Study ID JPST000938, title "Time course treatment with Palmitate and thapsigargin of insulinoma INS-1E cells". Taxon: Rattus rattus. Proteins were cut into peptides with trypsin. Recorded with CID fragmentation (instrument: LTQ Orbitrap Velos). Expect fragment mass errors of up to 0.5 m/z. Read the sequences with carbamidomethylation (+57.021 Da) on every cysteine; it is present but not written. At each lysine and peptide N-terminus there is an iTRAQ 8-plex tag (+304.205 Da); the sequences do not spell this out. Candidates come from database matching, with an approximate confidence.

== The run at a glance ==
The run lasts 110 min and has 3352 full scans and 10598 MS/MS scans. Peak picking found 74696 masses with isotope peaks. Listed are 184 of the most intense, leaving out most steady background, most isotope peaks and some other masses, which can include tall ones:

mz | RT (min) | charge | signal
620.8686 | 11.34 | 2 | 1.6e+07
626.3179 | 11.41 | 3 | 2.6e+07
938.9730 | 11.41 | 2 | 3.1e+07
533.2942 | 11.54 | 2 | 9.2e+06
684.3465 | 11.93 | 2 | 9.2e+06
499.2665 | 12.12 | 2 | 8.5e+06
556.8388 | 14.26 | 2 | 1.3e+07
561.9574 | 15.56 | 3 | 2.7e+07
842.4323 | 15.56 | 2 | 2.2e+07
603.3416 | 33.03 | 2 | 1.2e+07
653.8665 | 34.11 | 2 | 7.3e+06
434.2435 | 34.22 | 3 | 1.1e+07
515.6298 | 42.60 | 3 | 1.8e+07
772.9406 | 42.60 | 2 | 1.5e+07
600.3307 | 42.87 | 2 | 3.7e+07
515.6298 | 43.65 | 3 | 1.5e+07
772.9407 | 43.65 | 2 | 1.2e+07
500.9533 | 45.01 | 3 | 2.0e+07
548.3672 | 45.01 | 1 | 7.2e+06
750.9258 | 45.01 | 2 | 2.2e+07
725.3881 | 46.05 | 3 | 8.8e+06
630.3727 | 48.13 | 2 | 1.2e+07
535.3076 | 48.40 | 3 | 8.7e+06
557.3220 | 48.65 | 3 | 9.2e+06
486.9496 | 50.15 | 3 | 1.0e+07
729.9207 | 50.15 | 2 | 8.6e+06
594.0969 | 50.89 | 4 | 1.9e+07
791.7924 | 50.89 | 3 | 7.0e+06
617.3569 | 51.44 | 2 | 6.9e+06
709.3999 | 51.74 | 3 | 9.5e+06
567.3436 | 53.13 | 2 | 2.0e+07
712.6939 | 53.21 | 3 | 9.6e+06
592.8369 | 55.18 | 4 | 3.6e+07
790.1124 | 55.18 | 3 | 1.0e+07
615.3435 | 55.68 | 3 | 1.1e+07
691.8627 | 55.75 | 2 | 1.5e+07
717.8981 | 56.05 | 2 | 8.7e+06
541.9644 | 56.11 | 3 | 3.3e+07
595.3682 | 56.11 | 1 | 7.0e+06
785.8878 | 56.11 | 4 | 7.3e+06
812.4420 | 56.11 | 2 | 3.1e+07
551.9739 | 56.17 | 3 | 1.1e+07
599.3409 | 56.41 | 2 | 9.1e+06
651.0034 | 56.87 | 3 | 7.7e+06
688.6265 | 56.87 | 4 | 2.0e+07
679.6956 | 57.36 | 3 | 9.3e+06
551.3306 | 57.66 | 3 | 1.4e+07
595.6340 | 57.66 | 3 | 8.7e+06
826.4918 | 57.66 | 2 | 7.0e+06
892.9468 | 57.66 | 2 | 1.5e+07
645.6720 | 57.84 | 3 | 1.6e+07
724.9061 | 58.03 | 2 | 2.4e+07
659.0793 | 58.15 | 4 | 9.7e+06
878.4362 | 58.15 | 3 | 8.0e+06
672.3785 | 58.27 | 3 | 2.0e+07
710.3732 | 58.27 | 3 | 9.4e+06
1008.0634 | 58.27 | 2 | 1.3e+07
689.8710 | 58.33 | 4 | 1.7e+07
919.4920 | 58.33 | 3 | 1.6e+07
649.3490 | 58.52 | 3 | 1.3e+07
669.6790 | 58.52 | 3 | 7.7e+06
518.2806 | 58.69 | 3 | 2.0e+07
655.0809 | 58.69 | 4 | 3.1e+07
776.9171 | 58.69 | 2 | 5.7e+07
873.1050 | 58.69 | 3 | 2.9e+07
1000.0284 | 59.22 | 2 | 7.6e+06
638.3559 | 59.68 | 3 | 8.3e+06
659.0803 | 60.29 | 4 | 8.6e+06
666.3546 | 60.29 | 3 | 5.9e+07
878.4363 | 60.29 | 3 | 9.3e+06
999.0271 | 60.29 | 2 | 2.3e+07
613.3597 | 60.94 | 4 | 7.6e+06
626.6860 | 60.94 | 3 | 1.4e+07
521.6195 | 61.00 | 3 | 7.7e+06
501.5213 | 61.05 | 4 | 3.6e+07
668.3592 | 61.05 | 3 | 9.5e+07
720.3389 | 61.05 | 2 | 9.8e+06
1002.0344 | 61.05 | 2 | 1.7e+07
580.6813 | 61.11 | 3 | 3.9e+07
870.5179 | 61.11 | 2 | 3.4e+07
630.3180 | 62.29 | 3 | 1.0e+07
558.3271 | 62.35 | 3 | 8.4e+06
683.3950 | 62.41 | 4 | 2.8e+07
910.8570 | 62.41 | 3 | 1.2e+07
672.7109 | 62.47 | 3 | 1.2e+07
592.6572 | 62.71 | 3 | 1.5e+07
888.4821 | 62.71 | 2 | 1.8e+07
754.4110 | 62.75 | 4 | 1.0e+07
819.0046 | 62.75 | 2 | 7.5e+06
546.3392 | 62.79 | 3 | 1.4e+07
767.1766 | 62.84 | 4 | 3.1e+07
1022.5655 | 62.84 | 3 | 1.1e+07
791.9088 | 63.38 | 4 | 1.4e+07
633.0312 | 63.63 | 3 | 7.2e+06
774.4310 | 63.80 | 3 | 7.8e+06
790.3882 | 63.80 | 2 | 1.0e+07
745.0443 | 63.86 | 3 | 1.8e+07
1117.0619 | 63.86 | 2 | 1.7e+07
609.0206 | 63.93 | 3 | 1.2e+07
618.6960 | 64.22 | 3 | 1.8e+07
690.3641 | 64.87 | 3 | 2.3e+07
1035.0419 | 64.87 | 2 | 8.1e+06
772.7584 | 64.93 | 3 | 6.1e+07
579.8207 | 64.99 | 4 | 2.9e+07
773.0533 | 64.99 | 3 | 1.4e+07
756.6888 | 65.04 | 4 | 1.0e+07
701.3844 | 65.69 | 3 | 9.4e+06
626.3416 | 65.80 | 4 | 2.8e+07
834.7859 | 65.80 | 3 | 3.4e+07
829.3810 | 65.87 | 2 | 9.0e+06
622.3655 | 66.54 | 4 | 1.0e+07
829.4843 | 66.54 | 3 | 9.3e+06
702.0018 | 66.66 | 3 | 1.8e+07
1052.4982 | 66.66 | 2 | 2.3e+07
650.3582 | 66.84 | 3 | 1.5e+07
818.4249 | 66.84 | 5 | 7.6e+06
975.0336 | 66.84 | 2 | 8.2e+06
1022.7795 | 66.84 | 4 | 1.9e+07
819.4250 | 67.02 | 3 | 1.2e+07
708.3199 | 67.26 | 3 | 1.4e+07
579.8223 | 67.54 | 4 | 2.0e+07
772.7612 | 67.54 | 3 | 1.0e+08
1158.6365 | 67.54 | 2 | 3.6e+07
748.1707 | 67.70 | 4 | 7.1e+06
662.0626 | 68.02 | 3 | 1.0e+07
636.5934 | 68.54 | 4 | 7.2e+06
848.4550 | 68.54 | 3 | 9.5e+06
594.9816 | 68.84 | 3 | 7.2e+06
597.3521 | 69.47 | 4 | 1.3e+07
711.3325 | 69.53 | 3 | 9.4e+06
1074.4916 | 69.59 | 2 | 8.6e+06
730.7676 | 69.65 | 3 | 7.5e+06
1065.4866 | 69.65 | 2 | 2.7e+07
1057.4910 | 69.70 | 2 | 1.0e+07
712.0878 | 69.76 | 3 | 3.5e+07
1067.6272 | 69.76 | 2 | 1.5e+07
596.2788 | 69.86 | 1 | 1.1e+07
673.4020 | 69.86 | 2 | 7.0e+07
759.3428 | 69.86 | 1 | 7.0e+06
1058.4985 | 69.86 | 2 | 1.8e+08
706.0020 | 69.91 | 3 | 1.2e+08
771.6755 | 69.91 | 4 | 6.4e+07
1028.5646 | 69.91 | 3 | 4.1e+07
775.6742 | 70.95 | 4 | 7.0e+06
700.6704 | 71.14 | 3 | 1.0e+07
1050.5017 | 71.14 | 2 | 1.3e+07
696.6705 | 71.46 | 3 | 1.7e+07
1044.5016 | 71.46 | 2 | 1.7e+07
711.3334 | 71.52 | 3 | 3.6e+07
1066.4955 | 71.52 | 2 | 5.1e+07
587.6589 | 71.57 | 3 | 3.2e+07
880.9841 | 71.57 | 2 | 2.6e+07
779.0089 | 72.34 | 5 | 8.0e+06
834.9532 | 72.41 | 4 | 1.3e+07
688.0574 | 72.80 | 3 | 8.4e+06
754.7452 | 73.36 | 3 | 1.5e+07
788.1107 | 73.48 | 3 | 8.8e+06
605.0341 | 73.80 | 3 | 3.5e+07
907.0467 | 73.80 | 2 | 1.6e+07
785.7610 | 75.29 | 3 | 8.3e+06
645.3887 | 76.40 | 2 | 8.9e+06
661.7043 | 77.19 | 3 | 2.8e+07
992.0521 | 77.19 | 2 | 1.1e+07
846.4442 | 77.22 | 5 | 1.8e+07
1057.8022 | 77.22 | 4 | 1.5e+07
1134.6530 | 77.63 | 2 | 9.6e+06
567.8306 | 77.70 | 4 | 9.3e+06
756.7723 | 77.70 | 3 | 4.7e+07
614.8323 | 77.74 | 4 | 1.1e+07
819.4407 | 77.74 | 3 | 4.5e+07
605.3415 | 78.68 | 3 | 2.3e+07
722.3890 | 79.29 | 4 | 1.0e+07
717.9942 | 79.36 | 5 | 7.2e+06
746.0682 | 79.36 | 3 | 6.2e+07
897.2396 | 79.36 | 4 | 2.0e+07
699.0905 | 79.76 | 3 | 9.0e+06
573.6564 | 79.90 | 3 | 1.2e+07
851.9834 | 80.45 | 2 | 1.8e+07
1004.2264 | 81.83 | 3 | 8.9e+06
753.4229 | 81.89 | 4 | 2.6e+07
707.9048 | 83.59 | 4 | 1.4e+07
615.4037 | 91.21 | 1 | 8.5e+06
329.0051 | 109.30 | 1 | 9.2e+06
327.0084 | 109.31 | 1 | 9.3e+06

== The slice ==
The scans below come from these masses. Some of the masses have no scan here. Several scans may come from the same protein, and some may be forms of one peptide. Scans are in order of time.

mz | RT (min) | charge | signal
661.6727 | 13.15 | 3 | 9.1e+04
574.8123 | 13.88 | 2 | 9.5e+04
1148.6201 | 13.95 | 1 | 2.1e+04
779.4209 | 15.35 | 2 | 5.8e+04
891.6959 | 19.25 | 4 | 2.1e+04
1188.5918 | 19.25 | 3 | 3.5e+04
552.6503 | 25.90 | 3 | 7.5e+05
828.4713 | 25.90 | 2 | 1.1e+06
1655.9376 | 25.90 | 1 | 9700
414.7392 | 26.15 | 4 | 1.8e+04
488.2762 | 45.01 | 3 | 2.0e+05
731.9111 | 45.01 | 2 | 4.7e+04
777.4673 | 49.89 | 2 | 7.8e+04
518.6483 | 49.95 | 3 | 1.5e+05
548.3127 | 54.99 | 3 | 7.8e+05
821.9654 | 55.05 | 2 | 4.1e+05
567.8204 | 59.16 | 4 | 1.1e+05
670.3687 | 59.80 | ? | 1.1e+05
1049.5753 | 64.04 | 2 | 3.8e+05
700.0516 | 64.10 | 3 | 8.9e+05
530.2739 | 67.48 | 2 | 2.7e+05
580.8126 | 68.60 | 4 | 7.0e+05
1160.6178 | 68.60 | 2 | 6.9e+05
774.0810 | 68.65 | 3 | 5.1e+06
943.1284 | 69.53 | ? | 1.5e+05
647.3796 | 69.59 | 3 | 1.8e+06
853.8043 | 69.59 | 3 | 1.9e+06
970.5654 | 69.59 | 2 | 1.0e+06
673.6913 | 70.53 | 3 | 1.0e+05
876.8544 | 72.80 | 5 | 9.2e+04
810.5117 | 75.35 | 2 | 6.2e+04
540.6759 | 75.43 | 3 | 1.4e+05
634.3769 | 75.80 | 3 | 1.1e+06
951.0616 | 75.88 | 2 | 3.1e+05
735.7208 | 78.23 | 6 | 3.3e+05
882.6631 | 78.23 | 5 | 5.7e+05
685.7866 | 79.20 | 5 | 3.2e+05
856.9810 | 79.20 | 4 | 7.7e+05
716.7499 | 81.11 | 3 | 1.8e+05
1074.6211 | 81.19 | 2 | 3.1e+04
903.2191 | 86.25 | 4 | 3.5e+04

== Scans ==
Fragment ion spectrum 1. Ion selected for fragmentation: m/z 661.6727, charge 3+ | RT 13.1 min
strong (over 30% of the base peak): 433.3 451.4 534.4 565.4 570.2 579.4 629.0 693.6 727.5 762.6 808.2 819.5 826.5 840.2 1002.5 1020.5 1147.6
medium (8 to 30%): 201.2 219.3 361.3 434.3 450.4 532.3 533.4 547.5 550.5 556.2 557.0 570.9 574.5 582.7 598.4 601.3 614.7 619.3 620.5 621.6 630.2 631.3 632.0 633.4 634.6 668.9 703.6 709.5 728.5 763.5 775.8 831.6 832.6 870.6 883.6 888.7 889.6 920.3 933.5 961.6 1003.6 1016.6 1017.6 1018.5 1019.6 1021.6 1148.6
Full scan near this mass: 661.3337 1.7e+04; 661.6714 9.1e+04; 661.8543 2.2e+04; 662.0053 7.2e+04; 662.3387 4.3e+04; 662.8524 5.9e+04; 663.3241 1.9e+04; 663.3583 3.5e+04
Best match: QVDGDNSHVEM[Oxidation]K
Assignment confidence: 0.99
Source protein: Transferrin receptor protein 1 (Tfrc, Q99376, Rattus norvegicus)
Identified fragments: 451.4 [y1], 598.4 [y2], 727.5 [y3], 826.5 [y4], 668.9 [y9++], 775.8 [y11++], 433.3 [b1], 532.3 [b2], 819.5 [b5], 933.5 [b6], 1020.5 [b7], 579.4 [b8++], 629.0 [b9++], 693.6 [b10++], 709.5 [y3-H2O], 1002.5 [b7-H2O], 619.3 [a3], 728.5 [y3 M+1], 1003.6 [b7-H2O M+1], 1021.6 [b7 M+1]

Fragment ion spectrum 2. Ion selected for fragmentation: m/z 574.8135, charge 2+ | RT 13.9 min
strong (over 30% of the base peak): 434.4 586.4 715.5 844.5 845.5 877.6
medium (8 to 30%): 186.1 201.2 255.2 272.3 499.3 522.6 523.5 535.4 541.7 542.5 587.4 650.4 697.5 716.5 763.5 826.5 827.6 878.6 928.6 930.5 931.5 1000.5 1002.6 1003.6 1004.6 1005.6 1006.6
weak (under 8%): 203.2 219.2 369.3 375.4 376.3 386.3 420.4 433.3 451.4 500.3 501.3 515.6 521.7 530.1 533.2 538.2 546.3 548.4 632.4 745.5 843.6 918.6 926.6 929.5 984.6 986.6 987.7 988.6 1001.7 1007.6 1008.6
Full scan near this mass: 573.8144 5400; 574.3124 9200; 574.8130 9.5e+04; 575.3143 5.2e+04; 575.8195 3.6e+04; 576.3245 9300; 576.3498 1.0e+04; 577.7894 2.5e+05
Best match: EESLNPR
Assignment confidence: 0.99
Source protein: Phosphatidylinositol 3,4,5-trisphosphate 5-phosphatase 2 (Inppl1, Q9WVR3, Rattus norvegicus)
Identified fragments: 272.3 [y2], 386.3 [y3], 499.3 [y4], 586.4 [y5], 715.5 [y6], 434.4 [b1], 650.4 [b3], 763.5 [b4], 877.6 [b5], 255.2 [y2-NH3], 369.3 [y3-NH3], 697.5 [y6-H2O], 546.3 [b2-NH3], 632.4 [b3-H2O], 745.5 [b4-H2O], 535.4 [a2], 500.3 [y4 M+1], 587.4 [y5 M+1], 716.5 [y6 M+1], 878.6 [b5 M+1]

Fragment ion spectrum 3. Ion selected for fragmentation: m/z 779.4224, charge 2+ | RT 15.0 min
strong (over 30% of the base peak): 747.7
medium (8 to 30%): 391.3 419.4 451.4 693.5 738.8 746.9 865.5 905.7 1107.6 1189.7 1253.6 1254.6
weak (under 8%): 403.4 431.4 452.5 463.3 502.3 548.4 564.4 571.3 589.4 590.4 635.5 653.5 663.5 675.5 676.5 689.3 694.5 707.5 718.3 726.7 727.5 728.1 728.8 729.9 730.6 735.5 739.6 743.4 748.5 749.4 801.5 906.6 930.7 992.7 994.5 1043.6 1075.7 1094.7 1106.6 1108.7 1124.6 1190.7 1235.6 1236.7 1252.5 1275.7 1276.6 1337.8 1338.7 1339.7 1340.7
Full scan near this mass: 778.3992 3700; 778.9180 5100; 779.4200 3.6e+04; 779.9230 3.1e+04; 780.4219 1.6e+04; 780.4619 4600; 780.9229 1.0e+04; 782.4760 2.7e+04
Best match: NM[Oxidation]SPDEIK
Assignment confidence: 0.99
Source protein: SAP30 binding protein (Sap30bp, F7FPJ9, Rattus norvegicus)
Identified fragments: 451.4 [y1], 564.4 [y2], 693.5 [y3], 905.7 [y5], 992.7 [y6], 419.4 [b1], 653.5 [b3], 865.5 [b5], 994.5 [b6], 1107.6 [b7], 675.5 [y3-H2O], 548.4 [b2-H2O], 635.5 [b3-H2O], 391.3 [a1], 452.5 [y1 M+1], 694.5 [y3 M+1], 906.6 [y5 M+1], 1108.7 [b7 M+1]

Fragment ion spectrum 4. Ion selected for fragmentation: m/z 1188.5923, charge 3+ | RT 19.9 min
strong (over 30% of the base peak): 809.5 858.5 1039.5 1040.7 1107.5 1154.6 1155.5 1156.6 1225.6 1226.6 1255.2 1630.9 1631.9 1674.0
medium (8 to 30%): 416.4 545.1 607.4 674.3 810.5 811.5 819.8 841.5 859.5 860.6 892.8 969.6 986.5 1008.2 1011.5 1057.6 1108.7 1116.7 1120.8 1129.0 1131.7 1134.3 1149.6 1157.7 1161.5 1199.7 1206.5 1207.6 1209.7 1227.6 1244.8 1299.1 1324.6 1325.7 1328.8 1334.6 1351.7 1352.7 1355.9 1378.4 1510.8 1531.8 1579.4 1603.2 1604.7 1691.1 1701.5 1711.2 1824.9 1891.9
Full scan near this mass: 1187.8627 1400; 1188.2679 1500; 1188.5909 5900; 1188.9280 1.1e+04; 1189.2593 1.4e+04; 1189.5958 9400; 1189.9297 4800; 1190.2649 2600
Best match: SQSSDTEQPSPTSGGGKVAPAQPSEEGPSR
Assignment confidence: 0.99
Source protein: Eukaryotic translation initiation factor 4B (Eif4b, Q5RKG9, Rattus norvegicus)
Identified fragments: 416.4 [y4], 545.1 [y5], 674.3 [y6], 858.5 [y8], 986.5 [y9], 1057.6 [y10], 1154.6 [y11], 1225.6 [y12], 1324.6 [y13], 1008.2 [y18++], 1107.5 [y20++], 1378.4 [y25++], 607.4 [b3], 809.5 [b5], 1039.5 [b7], 1351.7 [b10], 1120.8 [b17++], 1603.2 [b27++], 1149.6 [b8-H2O], 1334.6 [b10-NH3], 1531.8 [b12-H2O], 1011.5 [a7], 810.5 [b5 M+1], 859.5 [y8 M+1], 1040.7 [b7 M+1], 1155.5 [y11 M+1], 1226.6 [y12 M+1], 1325.7 [y13 M+1], 1352.7 [b10 M+1]

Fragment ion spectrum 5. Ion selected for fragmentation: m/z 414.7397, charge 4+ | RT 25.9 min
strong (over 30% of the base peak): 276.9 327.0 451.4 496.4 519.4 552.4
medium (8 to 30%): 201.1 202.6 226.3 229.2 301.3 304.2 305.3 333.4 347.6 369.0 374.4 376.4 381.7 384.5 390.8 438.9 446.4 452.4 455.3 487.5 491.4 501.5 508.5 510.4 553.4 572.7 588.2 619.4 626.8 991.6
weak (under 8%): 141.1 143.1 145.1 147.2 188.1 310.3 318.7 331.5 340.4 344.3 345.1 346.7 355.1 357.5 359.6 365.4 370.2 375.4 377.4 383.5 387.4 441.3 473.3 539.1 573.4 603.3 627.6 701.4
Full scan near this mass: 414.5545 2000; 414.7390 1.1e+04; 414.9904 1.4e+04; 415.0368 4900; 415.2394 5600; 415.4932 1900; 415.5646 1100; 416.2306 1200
Best match: VSQQEDITK
Assignment confidence: 0.99
Source protein: Inositol monophosphatase 1 (Impa1, P97697, Rattus norvegicus)
Identified fragments: 451.4 [y1], 226.3 [y1++], 552.4 [y2], 276.9 [y2++], 333.4 [y3++], 390.8 [y4++], 455.3 [y5++], 519.4 [y6++], 626.8 [y8++], 491.4 [b2], 619.4 [b3], 374.4 [b4++], 438.9 [b5++], 991.6 [b6], 496.4 [b6++], 603.3 [b8++], 446.4 [y5-H2O++], 510.4 [y6-H2O++], 473.3 [b2-H2O], 365.4 [b4-H2O++], 487.5 [b6-H2O++], 376.4 [a1], 452.4 [y1 M+1], 553.4 [y2 M+1]

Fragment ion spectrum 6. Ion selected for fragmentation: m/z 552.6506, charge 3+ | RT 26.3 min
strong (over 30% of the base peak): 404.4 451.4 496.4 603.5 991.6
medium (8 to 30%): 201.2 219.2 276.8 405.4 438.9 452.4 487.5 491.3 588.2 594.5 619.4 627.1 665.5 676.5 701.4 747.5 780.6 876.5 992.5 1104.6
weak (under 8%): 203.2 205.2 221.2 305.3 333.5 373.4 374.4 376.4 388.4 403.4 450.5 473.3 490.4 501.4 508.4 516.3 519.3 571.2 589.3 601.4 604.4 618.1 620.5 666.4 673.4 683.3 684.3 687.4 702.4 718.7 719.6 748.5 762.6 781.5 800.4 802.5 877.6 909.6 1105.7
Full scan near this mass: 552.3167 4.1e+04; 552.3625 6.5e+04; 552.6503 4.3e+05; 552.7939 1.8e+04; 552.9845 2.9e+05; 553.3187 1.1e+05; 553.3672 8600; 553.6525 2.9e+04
The same neutral mass as scan 5, in a different charge state and at about the same time. Shared peaks include that scan's b5++, b6, b6++, b8++, y1, y2++, y6++ and y8++.
Best match: VSQQEDITK
Assignment confidence: 0.99
Source protein: Inositol monophosphatase 1 (Impa1, P97697, Rattus norvegicus)
Identified fragments: 451.4 [y1], 276.8 [y2++], 665.5 [y3], 780.6 [y4], 909.6 [y5], 519.3 [y6++], 627.1 [y8++], 404.4 [b1], 491.3 [b2], 619.4 [b3], 747.5 [b4], 374.4 [b4++], 876.5 [b5], 438.9 [b5++], 991.6 [b6], 496.4 [b6++], 1104.6 [b7], 603.5 [b8++], 601.4 [b3-H2O], 487.5 [b6-H2O++], 594.5 [b8-H2O++], 405.4 [b1 M+1], 452.4 [y1 M+1], 620.5 [b3 M+1], 666.4 [y3 M+1], 748.5 [b4 M+1], 781.5 [y4 M+1], 877.6 [b5 M+1], 992.5 [b6 M+1], 1105.7 [b7 M+1]

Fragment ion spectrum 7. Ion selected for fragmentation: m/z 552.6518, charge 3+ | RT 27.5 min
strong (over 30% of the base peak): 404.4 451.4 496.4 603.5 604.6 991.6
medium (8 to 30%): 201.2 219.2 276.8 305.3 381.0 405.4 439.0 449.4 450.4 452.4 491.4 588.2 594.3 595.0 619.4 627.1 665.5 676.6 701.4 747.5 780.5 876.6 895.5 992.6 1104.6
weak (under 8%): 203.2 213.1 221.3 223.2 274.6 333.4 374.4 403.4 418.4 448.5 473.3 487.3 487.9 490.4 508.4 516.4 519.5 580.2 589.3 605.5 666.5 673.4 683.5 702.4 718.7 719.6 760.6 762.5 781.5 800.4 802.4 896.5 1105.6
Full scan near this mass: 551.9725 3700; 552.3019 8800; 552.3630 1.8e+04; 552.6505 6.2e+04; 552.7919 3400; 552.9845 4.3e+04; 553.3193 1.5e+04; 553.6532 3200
Same precursor as scan 6. Shared peaks include scan 6's b7, b8++, y1, y2++, y3, y4, y6++ and y8++.
Best match: VSQQEDITK
Assignment confidence: 0.99
Source protein: Inositol monophosphatase 1 (Impa1, P97697, Rattus norvegicus)
Identified fragments: 451.4 [y1], 276.8 [y2++], 665.5 [y3], 333.4 [y3++], 780.5 [y4], 519.5 [y6++], 627.1 [y8++], 404.4 [b1], 491.4 [b2], 619.4 [b3], 747.5 [b4], 374.4 [b4++], 876.6 [b5], 439.0 [b5++], 991.6 [b6], 496.4 [b6++], 1104.6 [b7], 603.5 [b8++], 762.5 [y4-H2O], 473.3 [b2-H2O], 487.3 [b6-H2O++], 405.4 [b1 M+1], 452.4 [y1 M+1], 666.5 [y3 M+1], 781.5 [y4 M+1], 992.6 [b6 M+1], 1105.6 [b7 M+1]

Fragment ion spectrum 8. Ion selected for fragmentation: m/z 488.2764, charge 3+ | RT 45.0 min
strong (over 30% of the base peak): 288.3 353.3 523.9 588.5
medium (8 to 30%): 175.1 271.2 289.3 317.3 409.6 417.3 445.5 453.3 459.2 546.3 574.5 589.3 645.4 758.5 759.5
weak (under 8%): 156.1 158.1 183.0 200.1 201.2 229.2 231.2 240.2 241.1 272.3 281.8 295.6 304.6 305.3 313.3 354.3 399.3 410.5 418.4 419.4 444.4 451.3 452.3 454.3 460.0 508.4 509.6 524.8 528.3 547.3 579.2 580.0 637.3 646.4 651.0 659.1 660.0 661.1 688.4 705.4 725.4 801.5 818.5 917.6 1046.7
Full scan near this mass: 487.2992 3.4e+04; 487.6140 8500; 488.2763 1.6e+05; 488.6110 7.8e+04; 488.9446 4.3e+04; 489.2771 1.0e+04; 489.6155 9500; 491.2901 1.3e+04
Best match: REDLVEEIR
Assignment confidence: 0.99
Source protein: Histidine--tRNA ligase, cytoplasmic (Hars1, Q4QQV4, Rattus norvegicus)
Identified fragments: 175.1 [y1], 288.3 [y2], 417.3 [y3], 546.3 [y4], 645.4 [y5], 758.5 [y6], 231.2 [b1++], 705.4 [b3], 353.3 [b3++], 818.5 [b4], 409.6 [b4++], 917.6 [b5], 459.2 [b5++], 1046.7 [b6], 523.9 [b6++], 588.5 [b7++], 271.2 [y2-NH3], 399.3 [y3-H2O], 528.3 [y4-H2O], 688.4 [b3-NH3], 801.5 [b4-NH3], 418.4 [y3 M+1], 547.3 [y4 M+1], 646.4 [y5 M+1], 759.5 [y6 M+1]

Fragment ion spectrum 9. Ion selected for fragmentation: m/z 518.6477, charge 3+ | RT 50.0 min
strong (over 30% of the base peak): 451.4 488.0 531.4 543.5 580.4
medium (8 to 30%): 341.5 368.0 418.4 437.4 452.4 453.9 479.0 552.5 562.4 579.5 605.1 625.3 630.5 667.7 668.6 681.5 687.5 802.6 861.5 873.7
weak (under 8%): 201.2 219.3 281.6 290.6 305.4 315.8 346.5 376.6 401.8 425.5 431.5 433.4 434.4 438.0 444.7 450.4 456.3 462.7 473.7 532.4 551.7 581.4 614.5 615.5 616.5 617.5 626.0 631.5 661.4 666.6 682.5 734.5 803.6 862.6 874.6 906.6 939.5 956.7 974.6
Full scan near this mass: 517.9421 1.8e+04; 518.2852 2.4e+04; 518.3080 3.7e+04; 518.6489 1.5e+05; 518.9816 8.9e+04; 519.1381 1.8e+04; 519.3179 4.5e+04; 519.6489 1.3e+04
Best match: IIVGDATEK
Assignment confidence: 0.99
Source protein: Splicing factor 45 (Rbm17, Q6AY02, Rattus norvegicus)
Identified fragments: 451.4 [y1], 580.4 [y2], 681.5 [y3], 341.5 [y3++], 418.4 [b1], 531.4 [b2], 630.5 [b3], 687.5 [b4], 802.6 [b5], 401.8 [b5++], 873.7 [b6], 437.4 [b6++], 974.6 [b7], 488.0 [b7++], 552.5 [b8++], 433.4 [y1-H2O], 562.4 [y2-H2O], 734.5 [y4-H2O], 368.0 [y4-H2O++], 906.6 [y6-H2O], 453.9 [y6-H2O++], 956.7 [b7-H2O], 479.0 [b7-H2O++], 543.5 [b8-H2O++], 452.4 [y1 M+1], 532.4 [b2 M+1], 581.4 [y2 M+1], 631.5 [b3 M+1], 682.5 [y3 M+1], 803.6 [b5 M+1], 874.6 [b6 M+1]

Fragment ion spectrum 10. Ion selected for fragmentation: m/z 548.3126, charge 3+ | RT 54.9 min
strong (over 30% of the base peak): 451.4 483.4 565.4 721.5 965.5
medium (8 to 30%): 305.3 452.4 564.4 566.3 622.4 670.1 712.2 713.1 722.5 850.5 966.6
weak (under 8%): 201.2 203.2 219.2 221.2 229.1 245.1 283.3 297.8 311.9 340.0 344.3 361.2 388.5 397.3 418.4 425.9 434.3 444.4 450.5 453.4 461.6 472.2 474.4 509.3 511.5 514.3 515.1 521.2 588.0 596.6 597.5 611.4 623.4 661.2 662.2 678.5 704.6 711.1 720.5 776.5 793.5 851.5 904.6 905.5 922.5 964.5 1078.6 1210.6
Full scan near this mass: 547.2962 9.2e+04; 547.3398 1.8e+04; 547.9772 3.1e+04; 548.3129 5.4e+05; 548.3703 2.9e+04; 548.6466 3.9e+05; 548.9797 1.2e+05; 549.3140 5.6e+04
Best match: M[Oxidation]GLVEDLNK
Assignment confidence: 0.99
Source protein: Nipped-B protein (Nipbl, A0A0G2K0J4, Rattus norvegicus)
Identified fragments: 451.4 [y1], 565.4 [y2], 283.3 [y2++], 678.5 [y3], 793.5 [y4], 397.3 [y4++], 922.5 [y5], 511.5 [y6++], 509.3 [b2], 622.4 [b3], 721.5 [b4], 361.2 [b4++], 850.5 [b5], 425.9 [b5++], 965.5 [b6], 483.4 [b6++], 1078.6 [b7], 434.3 [y1-NH3], 776.5 [y4-NH3], 904.6 [y5-H2O], 905.5 [y5-NH3], 566.3 [y2 M+1], 623.4 [b3 M+1], 722.5 [b4 M+1], 851.5 [b5 M+1], 966.6 [b6 M+1]

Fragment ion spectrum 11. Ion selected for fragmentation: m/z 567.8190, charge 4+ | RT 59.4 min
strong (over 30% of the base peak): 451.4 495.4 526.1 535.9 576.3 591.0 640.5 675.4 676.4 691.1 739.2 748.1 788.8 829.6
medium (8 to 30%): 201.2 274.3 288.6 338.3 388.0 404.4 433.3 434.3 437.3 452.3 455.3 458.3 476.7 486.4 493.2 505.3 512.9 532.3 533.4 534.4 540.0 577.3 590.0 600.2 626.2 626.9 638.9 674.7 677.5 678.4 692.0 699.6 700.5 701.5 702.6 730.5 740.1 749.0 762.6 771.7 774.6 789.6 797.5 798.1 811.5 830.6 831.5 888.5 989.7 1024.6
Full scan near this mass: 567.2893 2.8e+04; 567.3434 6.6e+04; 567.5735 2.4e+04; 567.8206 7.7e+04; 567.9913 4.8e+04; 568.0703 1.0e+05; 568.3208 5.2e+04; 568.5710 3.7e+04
Best match: AEAVVNTVDISEREK
Assignment confidence: 0.99
Source protein: pre-rRNA 2'-O-ribose RNA methyltransferase FTSJ3 (Ftsj3, Q5RJT2, Rattus norvegicus)
Identified fragments: 451.4 [y1], 591.0 [y7++], 640.5 [y8++], 691.1 [y9++], 748.1 [y10++], 797.5 [y11++], 532.3 [y11+++], 505.3 [b2], 576.3 [b3], 675.4 [b4], 774.6 [b5], 888.5 [b6], 989.7 [b7], 495.4 [b7++], 702.6 [b11++], 434.3 [y1-NH3], 535.9 [b8-H2O++], 433.3 [y1-H2O or y4++], 577.3 [b3 M+1], 676.4 [b4 M+1]

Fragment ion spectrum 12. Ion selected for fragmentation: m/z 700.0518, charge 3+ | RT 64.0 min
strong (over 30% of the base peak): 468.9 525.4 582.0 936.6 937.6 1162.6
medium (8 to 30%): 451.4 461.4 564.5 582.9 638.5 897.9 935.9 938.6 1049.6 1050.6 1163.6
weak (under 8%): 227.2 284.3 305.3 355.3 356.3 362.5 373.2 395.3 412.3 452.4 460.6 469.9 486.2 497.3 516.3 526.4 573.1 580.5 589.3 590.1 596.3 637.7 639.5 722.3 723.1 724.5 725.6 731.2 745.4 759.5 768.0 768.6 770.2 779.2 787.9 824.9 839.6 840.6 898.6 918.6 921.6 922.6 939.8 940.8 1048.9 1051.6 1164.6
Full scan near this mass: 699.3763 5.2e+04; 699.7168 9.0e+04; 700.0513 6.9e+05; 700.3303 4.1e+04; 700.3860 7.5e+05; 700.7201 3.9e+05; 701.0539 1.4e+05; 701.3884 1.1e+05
Best match: GYLGPEQLPDCLK
Assignment confidence: 0.99
Source protein: Malate dehydrogenase, mitochondrial (Mdh2, P04636, Rattus norvegicus)
Identified fragments: 451.4 [y1], 564.5 [y2], 724.5 [y3], 839.6 [y4], 936.6 [y5], 468.9 [y5++], 589.3 [y7++], 731.2 [y10++], 638.5 [b3], 921.6 [b6], 461.4 [b6++], 1162.6 [b8], 582.0 [b8++], 768.0 [b11++], 918.6 [y5-H2O], 497.3 [a2], 1049.6 [y6 or b7], 639.5 [b3 M+1], 725.6 [y3 M+1], 840.6 [y4 M+1], 922.6 [b6 M+1], 937.6 [y5 M+1], 1163.6 [b8 M+1]

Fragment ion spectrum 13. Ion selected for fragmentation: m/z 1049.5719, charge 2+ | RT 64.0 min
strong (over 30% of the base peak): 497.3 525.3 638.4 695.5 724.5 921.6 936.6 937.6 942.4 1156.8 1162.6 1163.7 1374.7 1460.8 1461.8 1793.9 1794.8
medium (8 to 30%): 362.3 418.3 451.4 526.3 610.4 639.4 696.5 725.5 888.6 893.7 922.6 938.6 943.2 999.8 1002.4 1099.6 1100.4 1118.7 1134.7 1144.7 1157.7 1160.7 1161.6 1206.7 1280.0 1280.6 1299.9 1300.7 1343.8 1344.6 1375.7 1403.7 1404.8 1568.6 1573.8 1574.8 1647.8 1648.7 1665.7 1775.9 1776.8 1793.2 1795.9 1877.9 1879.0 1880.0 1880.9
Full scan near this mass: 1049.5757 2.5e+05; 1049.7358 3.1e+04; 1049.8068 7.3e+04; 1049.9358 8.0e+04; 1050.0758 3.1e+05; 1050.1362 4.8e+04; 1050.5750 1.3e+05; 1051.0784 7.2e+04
The same neutral mass as scan 12, at another charge and at about the same time. Shared peaks include that scan's b3, b6, b8, y1, y3 and y5.
Best match: GYLGPEQLPDCLK
Assignment confidence: 0.99
Source protein: Malate dehydrogenase, mitochondrial (Mdh2, P04636, Rattus norvegicus)
Identified fragments: 451.4 [y1], 724.5 [y3], 936.6 [y5], 1403.7 [y9], 1460.8 [y10], 1573.8 [y11], 362.3 [b1], 525.3 [b2], 638.4 [b3], 695.5 [b4], 921.6 [b6], 1162.6 [b8], 1374.7 [b10], 1647.8 [b12], 1160.7 [y7-NH3], 1144.7 [b8-H2O], 497.3 [a2], 610.4 [a3], 1134.7 [a8], 526.3 [b2 M+1], 639.4 [b3 M+1], 696.5 [b4 M+1], 725.5 [y3 M+1], 922.6 [b6 M+1], 937.6 [y5 M+1], 1161.6 [y7-NH3 M+1], 1163.7 [b8 M+1], 1375.7 [b10 M+1], 1404.8 [y9 M+1], 1461.8 [y10 M+1], 1574.8 [y11 M+1], 1648.7 [b12 M+1]

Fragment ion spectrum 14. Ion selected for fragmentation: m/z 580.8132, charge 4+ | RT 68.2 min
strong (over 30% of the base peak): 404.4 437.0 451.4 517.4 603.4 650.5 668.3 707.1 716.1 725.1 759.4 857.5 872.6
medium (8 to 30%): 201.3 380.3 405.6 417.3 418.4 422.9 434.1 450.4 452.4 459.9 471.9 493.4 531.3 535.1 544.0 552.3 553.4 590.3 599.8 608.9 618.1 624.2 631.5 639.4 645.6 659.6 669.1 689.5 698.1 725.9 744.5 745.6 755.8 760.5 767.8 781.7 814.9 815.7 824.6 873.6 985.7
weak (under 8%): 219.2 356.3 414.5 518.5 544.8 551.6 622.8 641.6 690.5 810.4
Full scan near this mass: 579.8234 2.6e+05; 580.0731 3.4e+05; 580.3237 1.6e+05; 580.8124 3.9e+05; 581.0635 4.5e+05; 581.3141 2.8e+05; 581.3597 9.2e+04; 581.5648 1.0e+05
Best match: VINQILTEM[Oxidation]DGM[Oxidation]STK
Assignment confidence: 0.99
Source protein: Transitional endoplasmic reticulum ATPase (Vcp, P46462, Rattus norvegicus)
Identified fragments: 451.4 [y1], 552.3 [y2], 639.4 [y3], 618.1 [y8++], 668.3 [y9++], 725.1 [y10++], 781.7 [y11++], 404.4 [b1], 517.4 [b2], 631.5 [b3], 759.4 [b4], 872.6 [b5], 437.0 [b5++], 985.7 [b6], 544.0 [b7++], 535.1 [b7-H2O++], 603.4 [a3], 405.6 [b1 M+1], 452.4 [y1 M+1], 518.5 [b2 M+1], 760.5 [b4 M+1], 873.6 [b5 M+1]

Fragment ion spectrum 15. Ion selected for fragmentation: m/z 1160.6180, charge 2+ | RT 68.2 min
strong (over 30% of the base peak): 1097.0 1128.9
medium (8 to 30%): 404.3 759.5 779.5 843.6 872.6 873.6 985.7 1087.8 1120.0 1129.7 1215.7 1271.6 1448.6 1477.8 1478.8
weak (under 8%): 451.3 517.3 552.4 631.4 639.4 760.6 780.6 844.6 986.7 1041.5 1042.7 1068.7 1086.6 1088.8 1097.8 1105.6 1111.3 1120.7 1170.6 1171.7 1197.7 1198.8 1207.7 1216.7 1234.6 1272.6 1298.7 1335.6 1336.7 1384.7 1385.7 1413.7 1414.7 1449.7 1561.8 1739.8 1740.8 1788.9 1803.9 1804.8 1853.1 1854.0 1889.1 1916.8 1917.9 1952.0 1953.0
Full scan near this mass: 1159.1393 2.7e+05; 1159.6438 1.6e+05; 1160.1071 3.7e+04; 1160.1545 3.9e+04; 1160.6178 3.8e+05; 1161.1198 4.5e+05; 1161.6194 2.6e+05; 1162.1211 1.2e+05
The same neutral mass as scan 14, in a different charge state and at about the same time. Shared peaks include scan 14's b2, b3, b4, b5, b6, y1, y2 and y3.
Best match: VINQILTEM[Oxidation]DGM[Oxidation]STK
Assignment confidence: 0.99
Source protein: Transitional endoplasmic reticulum ATPase (Vcp, P46462, Rattus norvegicus)
Identified fragments: 451.3 [y1], 552.4 [y2], 639.4 [y3], 843.6 [y5], 1105.6 [y7], 1234.6 [y8], 1335.6 [y9], 1448.6 [y10], 1561.8 [y11], 1803.9 [y13], 404.3 [b1], 517.3 [b2], 631.4 [b3], 759.5 [b4], 872.6 [b5], 985.7 [b6], 1086.6 [b7], 1215.7 [b8], 1477.8 [b10], 1068.7 [b7-H2O], 1197.7 [b8-H2O], 760.6 [b4 M+1], 873.6 [b5 M+1], 986.7 [b6 M+1], 1336.7 [y9 M+1], 1449.7 [y10 M+1], 1478.8 [b10 M+1], 1804.8 [y13 M+1]

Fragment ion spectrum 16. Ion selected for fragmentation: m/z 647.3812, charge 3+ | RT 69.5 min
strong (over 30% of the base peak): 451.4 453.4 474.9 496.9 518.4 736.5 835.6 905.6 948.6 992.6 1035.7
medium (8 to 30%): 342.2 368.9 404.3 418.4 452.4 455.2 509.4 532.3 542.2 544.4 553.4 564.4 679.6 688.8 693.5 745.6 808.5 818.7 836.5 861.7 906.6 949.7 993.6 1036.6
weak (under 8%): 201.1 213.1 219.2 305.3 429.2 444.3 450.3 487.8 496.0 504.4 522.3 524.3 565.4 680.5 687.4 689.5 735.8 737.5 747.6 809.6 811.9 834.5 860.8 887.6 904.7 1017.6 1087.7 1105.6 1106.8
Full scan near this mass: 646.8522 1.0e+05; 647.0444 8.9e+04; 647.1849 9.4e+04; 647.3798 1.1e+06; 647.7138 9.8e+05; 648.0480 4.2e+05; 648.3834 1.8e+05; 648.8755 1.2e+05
Best match: VQFGVLSPDELK
Assignment confidence: 0.99
Source protein: DNA-directed RNA polymerase subunit (Polr2a, D4A5A6, Rattus norvegicus)
Identified fragments: 451.4 [y1], 564.4 [y2], 693.5 [y3], 808.5 [y4], 905.6 [y5], 453.4 [y5++], 992.6 [y6], 496.9 [y6++], 1105.6 [y7], 553.4 [y7++], 404.3 [b1], 532.3 [b2], 679.6 [b3], 736.5 [b4], 368.9 [b4++], 835.6 [b5], 418.4 [b5++], 948.6 [b6], 474.9 [b6++], 1035.7 [b7], 518.4 [b7++], 688.8 [b10++], 745.6 [b11++], 887.6 [y5-H2O], 487.8 [y6-H2O++], 1087.7 [y7-H2O], 544.4 [y7-H2O++], 1017.6 [b7-H2O], 509.4 [b7-H2O++], 504.4 [a2], 452.4 [y1 M+1], 565.4 [y2 M+1], 680.5 [b3 M+1], 737.5 [b4 M+1], 809.6 [y4 M+1], 836.5 [b5 M+1], 906.6 [y5 M+1], 949.7 [b6 M+1], 993.6 [y6 M+1], 1036.6 [b7 M+1], 1106.8 [y7 M+1]

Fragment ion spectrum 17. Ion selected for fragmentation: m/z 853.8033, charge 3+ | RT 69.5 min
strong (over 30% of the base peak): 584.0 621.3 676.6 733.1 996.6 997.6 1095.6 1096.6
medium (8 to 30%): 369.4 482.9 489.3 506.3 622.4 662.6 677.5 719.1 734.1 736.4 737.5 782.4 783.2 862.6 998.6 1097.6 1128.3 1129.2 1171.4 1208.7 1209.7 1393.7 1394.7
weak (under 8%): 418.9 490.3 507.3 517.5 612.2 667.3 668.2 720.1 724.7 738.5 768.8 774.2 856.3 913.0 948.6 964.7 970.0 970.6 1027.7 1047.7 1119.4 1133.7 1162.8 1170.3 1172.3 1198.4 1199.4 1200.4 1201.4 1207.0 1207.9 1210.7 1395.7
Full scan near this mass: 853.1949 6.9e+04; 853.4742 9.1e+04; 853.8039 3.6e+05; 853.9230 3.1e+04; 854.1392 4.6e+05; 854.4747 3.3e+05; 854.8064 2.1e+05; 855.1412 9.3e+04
Best match: KVQSDGQIVFIDDW[Dioxidation]IR
Assignment confidence: 0.85
Source protein: ATP-dependent RNA helicase A (Dhx9, A0A8I6ABZ7, Rattus norvegicus)
Identified fragments: 506.3 [y3], 621.3 [y4], 736.4 [y5], 996.6 [y7], 1095.6 [y8], 1208.7 [y9], 1393.7 [y11], 862.6 [y14++], 369.4 [b1++], 418.9 [b2++], 964.7 [b3], 482.9 [b3++], 584.0 [b5++], 676.6 [b7++], 733.1 [b8++], 782.4 [b9++], 970.0 [b12++], 1027.7 [b13++], 489.3 [y3-NH3], 490.3 [y3-NH3 M+1], 507.3 [y3 M+1], 622.4 [y4 M+1], 997.6 [y7 M+1], 1096.6 [y8 M+1], 1209.7 [y9 M+1], 1394.7 [y11 M+1]

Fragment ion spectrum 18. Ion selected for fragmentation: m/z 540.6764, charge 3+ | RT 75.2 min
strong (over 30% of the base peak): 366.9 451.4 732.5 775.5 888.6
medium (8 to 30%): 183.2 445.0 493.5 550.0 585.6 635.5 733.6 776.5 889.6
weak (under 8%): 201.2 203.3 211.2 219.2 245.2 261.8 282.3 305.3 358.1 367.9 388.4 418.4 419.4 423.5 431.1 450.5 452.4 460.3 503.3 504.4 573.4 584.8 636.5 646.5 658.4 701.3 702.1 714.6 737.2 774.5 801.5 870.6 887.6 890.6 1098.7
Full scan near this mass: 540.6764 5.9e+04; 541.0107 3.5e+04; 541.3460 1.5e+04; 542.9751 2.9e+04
Best match: LLDELPIAK
Assignment confidence: 0.99
Source protein: Ankyrin repeat and SOCS box protein 7 (Asb7, A6JBQ8, Rattus norvegicus)
Identified fragments: 451.4 [y1], 635.5 [y3], 732.5 [y4], 366.9 [y4++], 423.5 [y5++], 418.4 [b1], 646.5 [b3], 775.5 [b4], 388.4 [b4++], 888.6 [b5], 445.0 [b5++], 493.5 [b6++], 550.0 [b7++], 585.6 [b8++], 870.6 [b5-H2O], 419.4 [b1 M+1], 452.4 [y1 M+1], 636.5 [y3 M+1], 733.6 [y4 M+1], 776.5 [b4 M+1], 889.6 [b5 M+1]

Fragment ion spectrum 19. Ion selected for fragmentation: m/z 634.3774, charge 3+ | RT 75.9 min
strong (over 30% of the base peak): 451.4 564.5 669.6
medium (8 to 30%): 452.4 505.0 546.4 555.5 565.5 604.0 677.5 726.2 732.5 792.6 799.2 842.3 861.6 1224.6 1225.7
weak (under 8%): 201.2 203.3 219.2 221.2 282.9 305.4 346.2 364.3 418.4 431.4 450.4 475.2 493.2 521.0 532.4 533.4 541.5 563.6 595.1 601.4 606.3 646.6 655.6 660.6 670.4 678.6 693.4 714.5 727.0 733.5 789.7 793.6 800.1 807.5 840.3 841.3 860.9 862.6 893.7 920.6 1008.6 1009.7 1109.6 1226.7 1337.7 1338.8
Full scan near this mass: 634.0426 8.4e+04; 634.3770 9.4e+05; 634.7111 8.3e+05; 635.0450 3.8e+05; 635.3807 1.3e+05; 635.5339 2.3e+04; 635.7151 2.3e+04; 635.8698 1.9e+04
Best match: LNSIEFTDIIK
Assignment confidence: 0.99
Source protein: Transferrin receptor protein 1 (Tfrc, Q99376, Rattus norvegicus)
Identified fragments: 451.4 [y1], 564.5 [y2], 677.5 [y3], 792.6 [y4], 893.7 [y5], 418.4 [b1], 532.4 [b2], 732.5 [b4], 861.6 [b5], 431.4 [b5++], 1008.6 [b6], 505.0 [b6++], 555.5 [b7++], 1224.6 [b8], 1337.7 [b9], 669.6 [b9++], 726.2 [b10++], 604.0 [b8-H2O++], 546.4 [y2-H2O or b7-H2O++], 452.4 [y1 M+1], 533.4 [b2 M+1], 565.5 [y2 M+1], 678.6 [y3 M+1], 793.6 [y4 M+1], 862.6 [b5 M+1], 1009.7 [b6 M+1], 1225.7 [b8 M+1], 1338.8 [b9 M+1]

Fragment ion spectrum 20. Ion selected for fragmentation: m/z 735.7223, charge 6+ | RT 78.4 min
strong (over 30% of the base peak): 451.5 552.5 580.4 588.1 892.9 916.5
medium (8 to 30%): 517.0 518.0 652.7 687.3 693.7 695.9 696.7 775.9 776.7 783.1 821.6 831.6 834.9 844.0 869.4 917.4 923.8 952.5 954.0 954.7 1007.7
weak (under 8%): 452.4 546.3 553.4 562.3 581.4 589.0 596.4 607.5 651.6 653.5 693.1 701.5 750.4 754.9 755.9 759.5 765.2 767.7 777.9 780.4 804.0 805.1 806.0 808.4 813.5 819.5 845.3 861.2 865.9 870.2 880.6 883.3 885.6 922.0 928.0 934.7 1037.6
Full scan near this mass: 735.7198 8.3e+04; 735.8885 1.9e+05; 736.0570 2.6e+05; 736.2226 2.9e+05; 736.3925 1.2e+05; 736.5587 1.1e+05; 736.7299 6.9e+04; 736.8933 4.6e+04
Best match: LADDVDLEQVANETHGHVGADLAALCSEAALQAIRK
Assignment confidence: 0.90
Source protein: Transitional endoplasmic reticulum ATPase (Vcp, P46462, Rattus norvegicus)
Identified fragments: 451.5 [y1], 607.5 [y2], 517.0 [y6++], 552.5 [y7++], 588.1 [y8++], 695.9 [y10++], 775.9 [y11++], 916.5 [b24+++], 954.0 [b25+++], 652.7 [y9++ or b9++], 452.4 [y1 M+1]

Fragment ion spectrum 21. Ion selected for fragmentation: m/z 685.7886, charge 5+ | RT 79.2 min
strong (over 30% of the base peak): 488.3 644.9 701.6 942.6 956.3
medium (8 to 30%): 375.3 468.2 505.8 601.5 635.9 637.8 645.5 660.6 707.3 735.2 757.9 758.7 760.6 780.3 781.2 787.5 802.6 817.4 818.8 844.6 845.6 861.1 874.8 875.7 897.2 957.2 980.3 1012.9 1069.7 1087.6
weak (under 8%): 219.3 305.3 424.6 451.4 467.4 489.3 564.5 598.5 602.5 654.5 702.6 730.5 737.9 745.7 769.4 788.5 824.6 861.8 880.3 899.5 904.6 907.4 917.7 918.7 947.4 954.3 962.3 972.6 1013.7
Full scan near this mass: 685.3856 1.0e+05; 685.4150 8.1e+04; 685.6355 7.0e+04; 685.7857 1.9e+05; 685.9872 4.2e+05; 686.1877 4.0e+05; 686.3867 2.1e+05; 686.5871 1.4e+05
Best match: YGEDSKLIYDLKDQGGELLSLR
Assignment confidence: 0.99
Source protein: Histidine--tRNA ligase, cytoplasmic (Hars1, Q4QQV4, Rattus norvegicus)
Identified fragments: 375.3 [y3], 488.3 [y4], 601.5 [y5], 730.5 [y6], 787.5 [y7], 844.6 [y8], 972.6 [y9], 1087.6 [y10], 760.6 [y11++], 817.4 [y12++], 874.8 [y13++], 956.3 [y14++], 637.8 [y14+++], 1012.9 [y15++], 468.2 [b1], 654.5 [b3], 769.4 [b4], 644.9 [b6++], 701.6 [b7++], 757.9 [b8++], 897.2 [b10++], 780.3 [b12+++], 818.8 [b13+++], 942.6 [b17+++], 489.3 [y4 M+1], 602.5 [y5 M+1], 788.5 [y7 M+1], 845.6 [y8 M+1]

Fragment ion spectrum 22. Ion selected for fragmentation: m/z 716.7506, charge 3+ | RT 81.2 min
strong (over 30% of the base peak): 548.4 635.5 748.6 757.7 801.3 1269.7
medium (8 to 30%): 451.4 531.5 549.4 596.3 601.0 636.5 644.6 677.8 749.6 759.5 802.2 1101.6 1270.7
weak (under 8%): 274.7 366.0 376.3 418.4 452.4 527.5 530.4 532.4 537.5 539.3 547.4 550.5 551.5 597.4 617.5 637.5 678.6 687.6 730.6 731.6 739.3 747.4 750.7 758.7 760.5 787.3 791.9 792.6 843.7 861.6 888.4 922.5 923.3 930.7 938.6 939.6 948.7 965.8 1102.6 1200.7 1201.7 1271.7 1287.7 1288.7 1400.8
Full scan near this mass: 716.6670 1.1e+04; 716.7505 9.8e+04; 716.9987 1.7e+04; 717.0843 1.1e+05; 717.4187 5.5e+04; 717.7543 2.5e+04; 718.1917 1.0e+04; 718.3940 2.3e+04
Best match: LIYEDYVSILSPK
Assignment confidence: 0.99
Source protein: Regulator of G-protein signaling 19 (Rgs19, O70521, Rattus norvegicus)
Identified fragments: 451.4 [y1], 548.4 [y2], 635.5 [y3], 748.6 [y4], 861.6 [y5], 948.7 [y6], 418.4 [b1], 531.5 [b2], 938.6 [b5], 1101.6 [b6], 551.5 [b6++], 1200.7 [b7], 601.0 [b7++], 1287.7 [b8], 644.6 [b8++], 1400.8 [b9], 757.7 [b10++], 801.3 [b11++], 530.4 [y2-H2O], 617.5 [y3-H2O], 730.6 [y4-H2O], 843.7 [y5-H2O], 930.7 [y6-H2O], 1269.7 [b8-H2O], 452.4 [y1 M+1], 532.4 [b2 M+1], 549.4 [y2 M+1], 636.5 [y3 M+1], 749.6 [y4 M+1], 939.6 [b5 M+1], 1102.6 [b6 M+1], 1201.7 [b7 M+1], 1270.7 [b8-H2O M+1], 1288.7 [b8 M+1]

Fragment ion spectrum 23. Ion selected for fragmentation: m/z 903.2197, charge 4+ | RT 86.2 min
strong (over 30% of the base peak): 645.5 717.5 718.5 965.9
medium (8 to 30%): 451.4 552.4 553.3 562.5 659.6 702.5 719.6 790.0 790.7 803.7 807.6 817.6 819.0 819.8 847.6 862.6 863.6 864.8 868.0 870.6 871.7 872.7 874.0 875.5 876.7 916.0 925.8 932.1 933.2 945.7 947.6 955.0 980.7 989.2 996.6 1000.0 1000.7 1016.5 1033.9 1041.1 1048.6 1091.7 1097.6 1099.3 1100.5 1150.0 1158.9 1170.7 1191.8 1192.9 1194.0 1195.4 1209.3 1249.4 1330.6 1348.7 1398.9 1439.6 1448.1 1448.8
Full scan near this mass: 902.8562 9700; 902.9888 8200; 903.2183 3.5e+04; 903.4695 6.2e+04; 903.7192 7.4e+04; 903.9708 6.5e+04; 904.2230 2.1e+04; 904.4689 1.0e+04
Best match: LGNDVISQDPSSPVM[Oxidation]SNTERLDGGATVPK via the M+1 peak
Assignment confidence: 0.30
Could also be: LGNDVISQDPSSPVM[Oxidation]SN[Deamidated]TERLDGGATVPK [0.25]
The 1 Da shift has two readings: isotope or deamidation.
Source protein: Capping protein regulator and myosin 1 linker 1 (Carmil1, A0A8I6A2B1, Rattus norvegicus), if the peptide is right
Identified fragments for the leading candidate: 451.4 [y1], 819.8 [y5], 876.7 [y6], 1048.6 [y8], 803.7 [b5], 965.9 [b16-H2O++]

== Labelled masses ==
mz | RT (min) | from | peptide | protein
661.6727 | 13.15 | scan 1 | QVDGDNSHVEM[Oxidation]K | Tfrc
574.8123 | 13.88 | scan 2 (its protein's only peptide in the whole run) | EESLNPR | Inppl1 (rests on one peptide)
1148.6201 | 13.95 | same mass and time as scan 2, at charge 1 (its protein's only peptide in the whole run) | EESLNPR | Inppl1 (rests on one peptide)
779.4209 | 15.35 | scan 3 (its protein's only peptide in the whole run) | NM[Oxidation]SPDEIK | Sap30bp (rests on one peptide)
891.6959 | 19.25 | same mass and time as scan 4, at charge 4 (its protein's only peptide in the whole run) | SQSSDTEQPSPTSGGGKVAPAQPSEEGPSR | Eif4b (rests on one peptide)
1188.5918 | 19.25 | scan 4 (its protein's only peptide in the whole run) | SQSSDTEQPSPTSGGGKVAPAQPSEEGPSR | Eif4b (rests on one peptide)
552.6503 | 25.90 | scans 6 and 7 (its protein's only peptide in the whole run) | VSQQEDITK | Impa1 (rests on one peptide)
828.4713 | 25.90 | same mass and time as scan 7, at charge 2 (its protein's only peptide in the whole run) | VSQQEDITK | Impa1 (rests on one peptide)
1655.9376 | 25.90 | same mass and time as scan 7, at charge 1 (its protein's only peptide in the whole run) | VSQQEDITK | Impa1 (rests on one peptide)
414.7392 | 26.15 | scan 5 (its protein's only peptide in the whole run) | VSQQEDITK | Impa1 (rests on one peptide)
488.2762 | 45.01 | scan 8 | REDLVEEIR | Hars1
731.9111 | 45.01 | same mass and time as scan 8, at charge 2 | REDLVEEIR | Hars1
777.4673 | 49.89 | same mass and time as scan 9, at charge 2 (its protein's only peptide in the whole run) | IIVGDATEK | Rbm17 (rests on one peptide)
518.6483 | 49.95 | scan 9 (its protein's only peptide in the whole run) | IIVGDATEK | Rbm17 (rests on one peptide)
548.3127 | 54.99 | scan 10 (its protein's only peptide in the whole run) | M[Oxidation]GLVEDLNK | Nipbl (rests on one peptide)
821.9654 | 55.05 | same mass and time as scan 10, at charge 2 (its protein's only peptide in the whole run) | M[Oxidation]GLVEDLNK | Nipbl (rests on one peptide)
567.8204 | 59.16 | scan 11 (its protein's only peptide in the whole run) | AEAVVNTVDISEREK | Ftsj3 (rests on one peptide)
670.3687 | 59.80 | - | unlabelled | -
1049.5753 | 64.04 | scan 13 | GYLGPEQLPDCLK | Mdh2
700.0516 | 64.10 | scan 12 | GYLGPEQLPDCLK | Mdh2
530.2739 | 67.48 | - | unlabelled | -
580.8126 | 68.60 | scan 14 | VINQILTEM[Oxidation]DGM[Oxidation]STK | Vcp
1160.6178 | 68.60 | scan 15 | VINQILTEM[Oxidation]DGM[Oxidation]STK | Vcp
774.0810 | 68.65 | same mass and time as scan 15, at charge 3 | VINQILTEM[Oxidation]DGM[Oxidation]STK | Vcp
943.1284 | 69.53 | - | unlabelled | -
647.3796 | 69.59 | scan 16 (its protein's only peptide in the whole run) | VQFGVLSPDELK | Polr2a (rests on one peptide)
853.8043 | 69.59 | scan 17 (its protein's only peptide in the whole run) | KVQSDGQIVFIDDW[Dioxidation]IR | Dhx9 (rests on one peptide)
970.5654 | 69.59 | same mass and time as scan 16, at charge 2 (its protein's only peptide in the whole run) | VQFGVLSPDELK | Polr2a (rests on one peptide)
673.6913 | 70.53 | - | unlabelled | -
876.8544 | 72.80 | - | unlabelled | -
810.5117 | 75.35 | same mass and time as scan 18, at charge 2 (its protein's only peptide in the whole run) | LLDELPIAK | Asb7 (rests on one peptide)
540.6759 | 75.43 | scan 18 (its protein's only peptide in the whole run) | LLDELPIAK | Asb7 (rests on one peptide)
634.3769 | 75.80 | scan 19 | LNSIEFTDIIK | Tfrc
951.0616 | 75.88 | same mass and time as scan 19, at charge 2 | LNSIEFTDIIK | Tfrc
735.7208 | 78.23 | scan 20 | LADDVDLEQVANETHGHVGADLAALCSEAALQAIRK | Vcp
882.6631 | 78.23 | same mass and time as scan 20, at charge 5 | LADDVDLEQVANETHGHVGADLAALCSEAALQAIRK | Vcp
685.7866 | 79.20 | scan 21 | YGEDSKLIYDLKDQGGELLSLR | Hars1
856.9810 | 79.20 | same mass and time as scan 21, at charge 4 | YGEDSKLIYDLKDQGGELLSLR | Hars1
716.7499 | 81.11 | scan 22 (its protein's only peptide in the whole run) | LIYEDYVSILSPK | Rgs19 (rests on one peptide)
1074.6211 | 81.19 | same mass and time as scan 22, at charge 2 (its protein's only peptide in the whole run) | LIYEDYVSILSPK | Rgs19 (rests on one peptide)
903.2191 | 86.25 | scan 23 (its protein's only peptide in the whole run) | LGNDVISQDPSSPVM[Oxidation]SNTERLDGGATVPK via the M+1 peak (only a guess) | Carmil1, if the peptide is right (rests on one peptide)

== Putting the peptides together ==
- Scans 1 and 19: 2 peptides of Transferrin receptor protein 1 (Tfrc, Q99376, Rattus norvegicus). These scans cover residues 28-39 and 137-147 of its 761 residues.
- Scans 8 and 21: 2 peptides of Histidine--tRNA ligase, cytoplasmic (Hars1, Q4QQV4, Rattus norvegicus). These scans cover residues 107-128 and 491-499 of its 508 residues.
- Scans 14, 15 and 20: 2 peptides of Transitional endoplasmic reticulum ATPase (Vcp, P46462, Rattus norvegicus). These scans cover residues 390-425 and 600-614 of its 806 residues.